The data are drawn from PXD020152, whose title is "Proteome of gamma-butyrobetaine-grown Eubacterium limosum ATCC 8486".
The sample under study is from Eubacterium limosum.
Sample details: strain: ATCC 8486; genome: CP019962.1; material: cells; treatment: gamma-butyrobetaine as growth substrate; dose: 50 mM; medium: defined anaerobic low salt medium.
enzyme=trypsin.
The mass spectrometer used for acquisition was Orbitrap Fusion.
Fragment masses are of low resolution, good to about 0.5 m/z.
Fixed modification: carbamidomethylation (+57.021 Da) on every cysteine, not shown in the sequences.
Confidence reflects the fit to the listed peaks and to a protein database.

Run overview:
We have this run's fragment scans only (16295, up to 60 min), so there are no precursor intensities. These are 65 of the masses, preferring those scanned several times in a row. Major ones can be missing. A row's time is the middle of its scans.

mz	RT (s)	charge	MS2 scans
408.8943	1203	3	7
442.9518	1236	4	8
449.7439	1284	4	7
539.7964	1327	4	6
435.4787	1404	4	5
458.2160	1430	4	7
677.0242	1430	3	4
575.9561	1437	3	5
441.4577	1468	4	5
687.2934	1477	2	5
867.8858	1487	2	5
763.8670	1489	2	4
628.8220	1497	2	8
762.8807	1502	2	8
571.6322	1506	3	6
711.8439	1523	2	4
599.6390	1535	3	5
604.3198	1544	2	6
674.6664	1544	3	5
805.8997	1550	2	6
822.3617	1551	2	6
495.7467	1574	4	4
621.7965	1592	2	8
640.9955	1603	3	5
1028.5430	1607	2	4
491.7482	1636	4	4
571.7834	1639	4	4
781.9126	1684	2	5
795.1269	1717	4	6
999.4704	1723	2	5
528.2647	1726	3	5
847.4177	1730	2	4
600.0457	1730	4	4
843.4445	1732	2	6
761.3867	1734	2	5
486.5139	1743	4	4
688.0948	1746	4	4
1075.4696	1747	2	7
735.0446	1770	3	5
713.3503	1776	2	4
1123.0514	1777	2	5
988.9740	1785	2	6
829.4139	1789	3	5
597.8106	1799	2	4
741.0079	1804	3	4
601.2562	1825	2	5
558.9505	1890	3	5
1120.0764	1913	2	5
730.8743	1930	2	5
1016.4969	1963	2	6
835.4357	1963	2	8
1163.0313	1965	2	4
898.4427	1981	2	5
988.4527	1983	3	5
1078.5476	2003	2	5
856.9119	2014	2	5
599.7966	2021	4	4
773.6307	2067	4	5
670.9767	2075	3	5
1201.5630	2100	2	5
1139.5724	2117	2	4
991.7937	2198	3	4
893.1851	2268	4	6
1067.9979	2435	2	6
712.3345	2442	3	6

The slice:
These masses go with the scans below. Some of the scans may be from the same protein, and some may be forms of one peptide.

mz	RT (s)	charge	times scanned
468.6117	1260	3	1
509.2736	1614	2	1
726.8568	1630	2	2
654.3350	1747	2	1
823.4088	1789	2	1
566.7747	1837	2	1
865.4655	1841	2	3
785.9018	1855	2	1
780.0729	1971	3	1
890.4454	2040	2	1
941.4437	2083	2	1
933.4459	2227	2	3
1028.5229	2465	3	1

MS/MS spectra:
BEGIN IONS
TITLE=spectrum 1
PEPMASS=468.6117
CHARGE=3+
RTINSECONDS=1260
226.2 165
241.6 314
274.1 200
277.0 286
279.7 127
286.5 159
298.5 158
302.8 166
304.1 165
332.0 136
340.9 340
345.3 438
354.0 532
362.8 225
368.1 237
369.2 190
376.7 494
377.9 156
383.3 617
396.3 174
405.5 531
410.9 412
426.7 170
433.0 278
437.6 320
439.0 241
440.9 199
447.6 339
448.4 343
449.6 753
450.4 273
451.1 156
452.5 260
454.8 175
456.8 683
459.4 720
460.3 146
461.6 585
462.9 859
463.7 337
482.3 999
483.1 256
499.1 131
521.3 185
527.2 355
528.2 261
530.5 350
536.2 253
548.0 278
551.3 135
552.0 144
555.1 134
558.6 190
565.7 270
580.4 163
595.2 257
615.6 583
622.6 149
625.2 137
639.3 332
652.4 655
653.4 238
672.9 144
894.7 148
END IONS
Sequence: RKPQELGIHAVR
Estimated confidence: very high
Source protein: 4-hydroxy-tetrahydrodipicolinate reductase (dapB, A0AAC9QUP7)
Fragment matches:
274.1: y2
345.3: y3
376.7: b6^2
383.3: y7^2
405.5: b7^2
447.6: y8^2
461.6: b8^2
462.9: prec-H2O^3
482.3: y4
483.1: y4 13C
530.5: b9^2
595.2: y5
615.6: b11^2
639.3: b5
652.4: y6
653.4: y6 13C

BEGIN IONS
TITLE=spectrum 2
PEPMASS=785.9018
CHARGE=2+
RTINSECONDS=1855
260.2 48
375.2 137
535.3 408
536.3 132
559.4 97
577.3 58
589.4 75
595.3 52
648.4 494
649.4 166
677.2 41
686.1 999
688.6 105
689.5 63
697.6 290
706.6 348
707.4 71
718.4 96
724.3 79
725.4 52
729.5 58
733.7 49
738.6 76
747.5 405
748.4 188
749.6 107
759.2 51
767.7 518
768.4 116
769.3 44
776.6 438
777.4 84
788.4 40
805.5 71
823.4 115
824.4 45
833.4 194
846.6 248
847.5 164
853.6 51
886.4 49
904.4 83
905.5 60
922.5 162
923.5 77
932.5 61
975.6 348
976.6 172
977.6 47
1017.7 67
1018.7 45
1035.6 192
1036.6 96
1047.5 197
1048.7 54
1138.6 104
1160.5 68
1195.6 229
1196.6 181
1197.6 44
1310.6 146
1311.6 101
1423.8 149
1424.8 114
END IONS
Sequence: DYGMGAKTM(ox)NLLLK
Estimated confidence: low
Source protein: Phage antirepressor KilAC domain-containing protein (PTZ04_16795, A0ABT5USJ4), if the peptide is right
Fragment matches:
260.2: y2
577.3: b6-H2O
595.3: b6
729.5: y6-H2O
747.5: y6
748.4: y6 13C
776.6: prec-H2O^2
1047.5: y9
1048.7: y9 13C

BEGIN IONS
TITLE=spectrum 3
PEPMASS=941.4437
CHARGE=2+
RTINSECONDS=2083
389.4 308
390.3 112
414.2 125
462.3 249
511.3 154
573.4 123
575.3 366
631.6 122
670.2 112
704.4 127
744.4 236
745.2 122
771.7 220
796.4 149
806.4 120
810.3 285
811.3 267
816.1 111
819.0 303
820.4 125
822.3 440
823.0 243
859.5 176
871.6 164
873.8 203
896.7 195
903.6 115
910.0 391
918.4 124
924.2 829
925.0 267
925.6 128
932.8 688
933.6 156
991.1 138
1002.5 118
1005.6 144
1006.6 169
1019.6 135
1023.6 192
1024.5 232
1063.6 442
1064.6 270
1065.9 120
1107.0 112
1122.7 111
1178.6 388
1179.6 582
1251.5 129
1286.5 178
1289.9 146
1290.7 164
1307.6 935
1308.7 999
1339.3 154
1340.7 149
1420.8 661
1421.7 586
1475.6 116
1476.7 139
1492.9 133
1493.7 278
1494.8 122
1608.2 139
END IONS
Sequence: DM(ox)AGALEDGFDIEIIEK
Estimated confidence: very high
Source protein: 4-hydroxy-tetrahydrodipicolinate reductase (dapB, A0AAC9QUP7)
Fragment matches:
389.4: y3
390.3: y3 13C
462.3: b5
575.3: b6
704.4: b7
744.4: y6
745.2: y6 13C
859.5: y7
932.8: prec-H2O^2
1006.6: y8
1063.6: y9
1064.6: y9 13C
1178.6: y10
1251.5: b12
1307.6: y11
1420.8: y12
1421.7: y12 13C
1475.6: b14-H2O
1493.7: b14
1494.8: b14 13C

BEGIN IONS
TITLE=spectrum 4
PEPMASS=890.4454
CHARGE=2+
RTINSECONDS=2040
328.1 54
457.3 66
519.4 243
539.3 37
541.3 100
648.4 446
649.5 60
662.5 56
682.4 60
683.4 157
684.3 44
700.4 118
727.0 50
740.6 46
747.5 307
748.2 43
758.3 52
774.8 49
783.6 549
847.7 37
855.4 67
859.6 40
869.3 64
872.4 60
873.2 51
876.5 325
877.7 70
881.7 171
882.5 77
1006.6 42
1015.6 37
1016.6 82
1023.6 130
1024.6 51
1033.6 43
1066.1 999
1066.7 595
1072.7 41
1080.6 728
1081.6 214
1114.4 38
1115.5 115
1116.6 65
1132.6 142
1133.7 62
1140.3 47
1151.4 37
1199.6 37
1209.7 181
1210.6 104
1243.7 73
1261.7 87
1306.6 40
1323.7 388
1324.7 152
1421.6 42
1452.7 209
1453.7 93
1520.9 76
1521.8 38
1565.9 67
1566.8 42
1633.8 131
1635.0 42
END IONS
Sequence: TLLENEGFEVECVLK
Estimated confidence: very high
Source protein: Sirohydrochlorin cobaltochelatase (B2M23_11565, A0AAC9QV71)
Fragment matches:
457.3: b4
519.4: y4
648.4: y5
649.5: y5 13C
662.5: y11^2
682.4: b6-H2O
683.4: b6-NH3
684.3: b6-NH3 13C
700.4: b6
727.0: y12^2
740.6: b7-NH3
747.5: y6
783.6: y13^2
859.6: y7-NH3
876.5: y7
881.7: prec-H2O^2
1006.6: y8-NH3
1015.6: b9-H2O
1016.6: b9-NH3
1023.6: y8
1024.6: y8 13C
1033.6: b9
1080.6: y9
1081.6: y9 13C
1115.5: b10-NH3
1116.6: b10-NH3 13C
1132.6: b10
1133.7: b10 13C
1209.7: y10
1210.6: y10 13C
1243.7: b11-H2O
1261.7: b11
1306.6: y11-NH3
1323.7: y11
1324.7: y11 13C
1421.6: b12
1452.7: y12
1453.7: y12 13C
1520.9: b13
1521.8: b13 13C
1565.9: y13
1566.8: y13 13C
1633.8: b14
1635.0: b14 13C

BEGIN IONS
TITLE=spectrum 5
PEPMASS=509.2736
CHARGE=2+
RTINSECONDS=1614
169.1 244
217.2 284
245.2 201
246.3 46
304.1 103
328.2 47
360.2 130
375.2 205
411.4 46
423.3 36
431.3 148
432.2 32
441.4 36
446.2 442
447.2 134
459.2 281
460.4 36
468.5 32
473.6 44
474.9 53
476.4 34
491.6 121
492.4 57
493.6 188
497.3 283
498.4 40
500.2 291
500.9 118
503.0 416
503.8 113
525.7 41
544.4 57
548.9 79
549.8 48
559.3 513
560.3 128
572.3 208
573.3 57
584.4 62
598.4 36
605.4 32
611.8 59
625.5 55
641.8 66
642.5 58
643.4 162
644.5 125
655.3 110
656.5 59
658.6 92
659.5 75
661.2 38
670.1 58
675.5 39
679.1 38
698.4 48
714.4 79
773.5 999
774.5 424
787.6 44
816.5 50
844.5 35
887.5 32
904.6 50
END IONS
Sequence: LMDVIAAER
Estimated confidence: very high
Source protein: UDP-N-acetylenolpyruvoylglucosamine reductase (murB, A0AAC9QVK2)
Fragment matches:
217.2: a2
245.2: b2
304.1: y2
360.2: b3
375.2: y3
446.2: y4
447.2: y4 13C
459.2: b4
460.4: b4 13C
500.2: prec-H2O^2
559.3: y5
560.3: y5 13C
572.3: b5
573.3: b5 13C
643.4: b6
714.4: b7
773.5: y7
774.5: y7 13C
887.5: y8-NH3
904.6: y8

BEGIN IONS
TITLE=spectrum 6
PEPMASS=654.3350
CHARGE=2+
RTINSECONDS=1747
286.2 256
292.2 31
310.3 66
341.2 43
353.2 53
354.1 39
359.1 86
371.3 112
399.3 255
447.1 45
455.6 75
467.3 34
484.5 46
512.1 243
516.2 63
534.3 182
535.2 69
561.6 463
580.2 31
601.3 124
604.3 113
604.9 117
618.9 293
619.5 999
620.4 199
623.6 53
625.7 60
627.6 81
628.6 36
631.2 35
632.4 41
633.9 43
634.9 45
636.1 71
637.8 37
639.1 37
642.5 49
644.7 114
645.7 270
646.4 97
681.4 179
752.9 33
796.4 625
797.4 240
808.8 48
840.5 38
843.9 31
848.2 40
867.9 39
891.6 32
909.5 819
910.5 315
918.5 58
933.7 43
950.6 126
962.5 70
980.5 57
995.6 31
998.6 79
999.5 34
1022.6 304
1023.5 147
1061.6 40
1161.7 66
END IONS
Sequence: ADVIIDFSHYK
Estimated confidence: very high
Source protein: 4-hydroxy-tetrahydrodipicolinate reductase (dapB, A0AAC9QUP7)
Fragment matches:
286.2: b3
292.2: y2-H2O
310.3: y2
371.3: a4
399.3: b4
512.1: y8^2
534.3: y4
535.2: y4 13C
561.6: y9^2
618.9: y10^2
645.7: prec-H2O^2
681.4: y5
796.4: y6
797.4: y6 13C
891.6: y7-H2O
909.5: y7
910.5: y7 13C
980.5: b9-H2O
998.6: b9
999.5: b9 13C
1022.6: y8
1023.5: y8 13C
1161.7: b10

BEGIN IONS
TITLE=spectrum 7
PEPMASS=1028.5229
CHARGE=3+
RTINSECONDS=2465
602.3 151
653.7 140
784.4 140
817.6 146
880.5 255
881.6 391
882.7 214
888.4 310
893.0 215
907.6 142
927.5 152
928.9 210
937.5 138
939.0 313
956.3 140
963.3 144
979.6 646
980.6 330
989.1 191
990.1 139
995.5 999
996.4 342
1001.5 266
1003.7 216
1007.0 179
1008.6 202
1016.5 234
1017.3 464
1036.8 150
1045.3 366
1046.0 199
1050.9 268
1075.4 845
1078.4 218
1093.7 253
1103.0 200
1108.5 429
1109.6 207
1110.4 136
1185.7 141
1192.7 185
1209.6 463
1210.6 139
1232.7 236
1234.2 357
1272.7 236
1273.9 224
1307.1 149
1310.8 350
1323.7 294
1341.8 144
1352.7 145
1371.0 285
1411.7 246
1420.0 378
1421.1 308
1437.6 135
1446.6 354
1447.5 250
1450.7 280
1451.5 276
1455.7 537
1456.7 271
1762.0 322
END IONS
Sequence: KFENDFDVLTIGAPLLTTIDDYEQVAR
Estimated confidence: high
Source protein: Sirohydrochlorin cobaltochelatase (B2M23_11565, A0AAC9QV71)
Fragment matches:
602.3: y5
817.6: y14^2
880.5: y7
881.6: y16^2
979.6: b18-H2O^2 or y18-H2O^2
995.5: y8 or b8
1045.3: y19^2 or b19^2
1093.7: b20-H2O^2
1103.0: b20^2
1108.5: y9 or b9
1209.6: y10 or b10
1232.7: b22-H2O^2
1310.8: y11
1420.0: b25^2
1450.7: b13
1762.0: y16

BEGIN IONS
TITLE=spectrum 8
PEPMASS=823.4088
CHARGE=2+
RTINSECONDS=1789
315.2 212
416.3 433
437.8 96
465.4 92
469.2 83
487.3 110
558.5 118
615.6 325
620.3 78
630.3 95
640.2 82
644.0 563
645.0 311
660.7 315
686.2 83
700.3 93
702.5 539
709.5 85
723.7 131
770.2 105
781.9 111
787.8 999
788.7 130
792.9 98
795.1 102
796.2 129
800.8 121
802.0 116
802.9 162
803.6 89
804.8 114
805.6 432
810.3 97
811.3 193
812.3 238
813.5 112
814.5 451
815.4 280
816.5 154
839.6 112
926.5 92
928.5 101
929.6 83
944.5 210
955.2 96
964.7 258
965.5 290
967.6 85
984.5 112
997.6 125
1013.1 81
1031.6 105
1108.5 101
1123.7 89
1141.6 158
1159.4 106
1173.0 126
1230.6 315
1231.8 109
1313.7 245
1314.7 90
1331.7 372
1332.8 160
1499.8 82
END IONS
Sequence: unknown

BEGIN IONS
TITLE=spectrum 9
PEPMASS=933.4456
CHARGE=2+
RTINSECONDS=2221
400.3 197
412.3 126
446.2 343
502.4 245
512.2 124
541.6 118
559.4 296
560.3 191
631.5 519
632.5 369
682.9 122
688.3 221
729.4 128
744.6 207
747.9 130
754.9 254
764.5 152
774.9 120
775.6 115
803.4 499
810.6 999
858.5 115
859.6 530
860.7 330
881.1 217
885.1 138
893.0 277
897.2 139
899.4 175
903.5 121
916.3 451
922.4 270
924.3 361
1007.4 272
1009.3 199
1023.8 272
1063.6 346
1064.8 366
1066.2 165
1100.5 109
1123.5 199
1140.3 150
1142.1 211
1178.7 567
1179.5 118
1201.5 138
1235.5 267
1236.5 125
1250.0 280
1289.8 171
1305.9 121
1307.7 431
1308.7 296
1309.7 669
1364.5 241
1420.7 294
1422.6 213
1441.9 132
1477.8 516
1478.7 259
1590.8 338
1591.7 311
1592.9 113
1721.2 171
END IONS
Compared with scan 3, this peptide measures about 16.00 Da lighter. The peaks in common include that scan's y6, y7, y9, y10, y11 and y12. Shifted by that mass: scan 3's b5 to 446.2, b6 to 559.4, b7 to 688.3, b12 to 1235.5, b14 to 1477.8.
Sequence: DMAGALEDGFDIEIIEK
Estimated confidence: very high
Source protein: 4-hydroxy-tetrahydrodipicolinate reductase (dapB, A0AAC9QUP7)
Fragment matches:
446.2: b5
502.4: y4
559.4: b6
631.5: y5
688.3: b7
744.6: y6
803.4: b8
810.6: y15^2
859.6: y7
860.7: y7 13C
924.3: prec-H2O^2
1007.4: b10
1063.6: y9
1178.7: y10
1179.5: y10 13C
1235.5: b12
1236.5: b12 13C
1307.7: y11
1308.7: y11 13C
1364.5: b13
1420.7: y12
1477.8: b14
1478.7: b14 13C
1590.8: b15
1591.7: b15 13C

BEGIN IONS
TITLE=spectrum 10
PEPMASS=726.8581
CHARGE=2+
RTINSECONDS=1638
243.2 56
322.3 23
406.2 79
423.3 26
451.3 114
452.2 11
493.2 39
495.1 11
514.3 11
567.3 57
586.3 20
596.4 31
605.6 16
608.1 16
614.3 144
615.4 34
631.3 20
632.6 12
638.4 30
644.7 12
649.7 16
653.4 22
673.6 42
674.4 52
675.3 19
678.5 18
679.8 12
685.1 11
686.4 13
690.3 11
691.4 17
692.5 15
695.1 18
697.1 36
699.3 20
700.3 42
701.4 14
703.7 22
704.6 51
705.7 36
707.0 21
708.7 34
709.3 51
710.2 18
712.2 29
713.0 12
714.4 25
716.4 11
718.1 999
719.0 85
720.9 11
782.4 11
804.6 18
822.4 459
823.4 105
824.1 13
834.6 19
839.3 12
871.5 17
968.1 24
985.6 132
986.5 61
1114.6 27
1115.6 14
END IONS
Sequence: QPLEYPSAGSTFR
Estimated confidence: very high
Source protein: UDP-N-acetylenolpyruvoylglucosamine reductase (murB, A0AAC9QVK2)
Fragment matches:
406.2: y3-NH3
423.3: y3
451.3: b4-NH3
452.2: b4-NH3 13C
567.3: y5
614.3: b5-NH3
615.4: b5-NH3 13C
631.3: b5
638.4: y6
718.1: prec-H2O^2
822.4: y8
823.4: y8 13C
985.6: y9
986.5: y9 13C

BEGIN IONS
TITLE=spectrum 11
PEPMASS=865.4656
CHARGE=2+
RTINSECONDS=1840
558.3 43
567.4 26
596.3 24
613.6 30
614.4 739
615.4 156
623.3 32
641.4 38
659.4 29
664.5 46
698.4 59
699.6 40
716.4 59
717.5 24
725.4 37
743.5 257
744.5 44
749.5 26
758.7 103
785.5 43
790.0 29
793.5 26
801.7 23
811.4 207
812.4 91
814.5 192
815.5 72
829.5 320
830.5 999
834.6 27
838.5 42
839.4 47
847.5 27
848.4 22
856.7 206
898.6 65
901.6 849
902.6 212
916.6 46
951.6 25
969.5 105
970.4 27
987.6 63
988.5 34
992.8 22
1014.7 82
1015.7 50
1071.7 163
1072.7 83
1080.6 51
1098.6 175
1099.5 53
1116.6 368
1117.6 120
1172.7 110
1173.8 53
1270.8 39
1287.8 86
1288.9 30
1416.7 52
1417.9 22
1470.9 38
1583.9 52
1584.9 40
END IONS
Sequence: ITVEDTGISAEPGSLLK
Estimated confidence: very high
Source protein: UDP-N-acetylenolpyruvoylglucosamine reductase (murB, A0AAC9QVK2)
Fragment matches:
558.3: b5
614.4: y6
615.4: y6 13C
641.4: b6-H2O
659.4: b6
698.4: b7-H2O
716.4: b7
717.5: b7 13C
725.4: y7-H2O
743.5: y7
744.5: y7 13C
758.7: y15^2
811.4: b8-H2O
812.4: b8-H2O 13C
814.5: y8
815.5: y8 13C
829.5: b8
856.7: prec-H2O^2
898.6: b9-H2O
901.6: y9
902.6: y9 13C
916.6: b9
969.5: b10-H2O
970.4: b10-H2O 13C
987.6: b10
988.5: b10 13C
1014.7: y10
1015.7: y10 13C
1071.7: y11
1072.7: y11 13C
1098.6: b11-H2O
1099.5: b11-H2O 13C
1116.6: b11
1117.6: b11 13C
1172.7: y12
1173.8: y12 13C
1287.8: y13
1288.9: y13 13C
1416.7: y14
1417.9: y14 13C
1470.9: b15
1583.9: b16
1584.9: b16 13C

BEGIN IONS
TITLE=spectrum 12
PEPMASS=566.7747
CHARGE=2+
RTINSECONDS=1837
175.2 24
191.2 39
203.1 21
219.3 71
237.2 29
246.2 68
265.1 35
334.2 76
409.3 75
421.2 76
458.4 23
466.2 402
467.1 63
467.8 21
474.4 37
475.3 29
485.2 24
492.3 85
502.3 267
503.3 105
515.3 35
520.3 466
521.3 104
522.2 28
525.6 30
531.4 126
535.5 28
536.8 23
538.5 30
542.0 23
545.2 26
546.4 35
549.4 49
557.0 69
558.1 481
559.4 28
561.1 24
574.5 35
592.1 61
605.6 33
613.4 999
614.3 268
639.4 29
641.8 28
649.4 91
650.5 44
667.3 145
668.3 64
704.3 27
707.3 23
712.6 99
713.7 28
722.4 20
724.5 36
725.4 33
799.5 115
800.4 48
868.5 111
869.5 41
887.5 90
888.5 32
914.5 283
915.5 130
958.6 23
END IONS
Sequence: AFDSVFGYAR
Estimated confidence: very high
Source protein: 4-hydroxy-tetrahydrodipicolinate reductase (dapB, A0AAC9QUP7)
Fragment matches:
175.2: y1
191.2: a2
219.3: b2
246.2: y2
334.2: b3
409.3: y3
421.2: b4
466.2: y4
467.1: y4 13C
492.3: a5
502.3: b5-H2O
503.3: b5-H2O 13C
520.3: b5
521.3: b5 13C
531.4: y9^2
558.1: prec-H2O^2
613.4: y5
614.3: y5 13C
639.4: a6
649.4: b6-H2O
650.5: b6-H2O 13C
667.3: b6
668.3: b6 13C
712.6: y6
713.7: y6 13C
724.5: b7
799.5: y7
800.4: y7 13C
887.5: b8
888.5: b8 13C
914.5: y8
915.5: y8 13C
958.6: b9

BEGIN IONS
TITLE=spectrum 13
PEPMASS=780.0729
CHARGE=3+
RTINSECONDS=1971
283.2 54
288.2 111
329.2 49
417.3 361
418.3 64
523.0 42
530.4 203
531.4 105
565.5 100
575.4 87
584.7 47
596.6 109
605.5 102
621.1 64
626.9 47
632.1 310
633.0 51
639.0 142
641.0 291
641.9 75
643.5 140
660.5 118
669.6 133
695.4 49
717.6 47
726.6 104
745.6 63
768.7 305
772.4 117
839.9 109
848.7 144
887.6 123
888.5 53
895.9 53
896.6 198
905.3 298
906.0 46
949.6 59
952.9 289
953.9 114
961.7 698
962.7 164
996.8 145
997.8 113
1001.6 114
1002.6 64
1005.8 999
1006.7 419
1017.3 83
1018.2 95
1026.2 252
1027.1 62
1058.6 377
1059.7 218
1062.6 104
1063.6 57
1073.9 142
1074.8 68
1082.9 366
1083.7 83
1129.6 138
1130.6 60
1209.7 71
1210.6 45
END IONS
Sequence: GGTIPGEHTVLFAGNDELIEIR
Estimated confidence: very high
Source protein: 4-hydroxy-tetrahydrodipicolinate reductase (dapB, A0AAC9QUP7)
Fragment matches:
288.2: y2
329.2: b4
417.3: y3
418.3: y3 13C
530.4: y4
565.5: y10^2
596.6: b12-H2O^2
605.5: b12^2
632.1: b13-H2O^2
639.0: y11^2
641.0: b13^2
643.5: y5
660.5: b14-H2O^2
669.6: b14^2
695.4: y12^2
717.6: b15-H2O^2
726.6: b15^2
772.4: y6
848.7: b17^2
887.6: y7
888.5: y7 13C
895.9: b18-H2O^2
905.3: b18^2
949.6: b10
961.7: b19^2
1001.6: y8
1002.6: y8 13C
1005.8: y18^2
1017.3: b20-H2O^2
1026.2: b20^2
1058.6: y9
1059.7: y9 13C
1062.6: b11
1063.6: b11 13C
1082.9: b21^2
1129.6: y10
1130.6: y10 13C
1209.7: b12
1210.6: b12 13C

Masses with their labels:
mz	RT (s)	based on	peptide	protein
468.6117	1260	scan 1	RKPQELGIHAVR	dapB
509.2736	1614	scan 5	LMDVIAAER	murB
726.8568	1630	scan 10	QPLEYPSAGSTFR	murB
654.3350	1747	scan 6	ADVIIDFSHYK	dapB
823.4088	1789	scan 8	not assigned	-
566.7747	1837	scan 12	AFDSVFGYAR	dapB
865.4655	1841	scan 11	ITVEDTGISAEPGSLLK	murB
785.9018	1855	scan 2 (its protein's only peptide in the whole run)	DYGMGAKTM(ox)NLLLK (uncertain)	Phage antirepressor KilAC domain-containing protein (A0ABT5USJ4), if the peptide is right (rests on one peptide)
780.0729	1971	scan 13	GGTIPGEHTVLFAGNDELIEIR	dapB
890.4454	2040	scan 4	TLLENEGFEVECVLK	Sirohydrochlorin cobaltochelatase (A0AAC9QV71)
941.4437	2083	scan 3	DM(ox)AGALEDGFDIEIIEK	dapB
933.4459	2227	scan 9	DMAGALEDGFDIEIIEK	dapB
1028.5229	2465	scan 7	KFENDFDVLTIGAPLLTTIDDYEQVAR	Sirohydrochlorin cobaltochelatase (A0AAC9QV71)

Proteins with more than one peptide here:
- Scans 1, 3, 6, 9, 12 and 13: 5 peptides of 4-hydroxy-tetrahydrodipicolinate reductase (dapB, A0AAC9QUP7). These scans cover residues 56-76, 125-141 and 182-215 of its 251 residues.
- Scans 4 and 7: 2 peptides of Sirohydrochlorin cobaltochelatase (B2M23_11565, A0AAC9QV71). These scans cover residues 100-126 and 224-238 of its 264 residues.
- Scans 5, 10 and 11: 3 peptides of UDP-N-acetylenolpyruvoylglucosamine reductase (murB, A0AAC9QVK2). These scans cover residues 10-18, 92-108 and 217-229 of its 302 residues.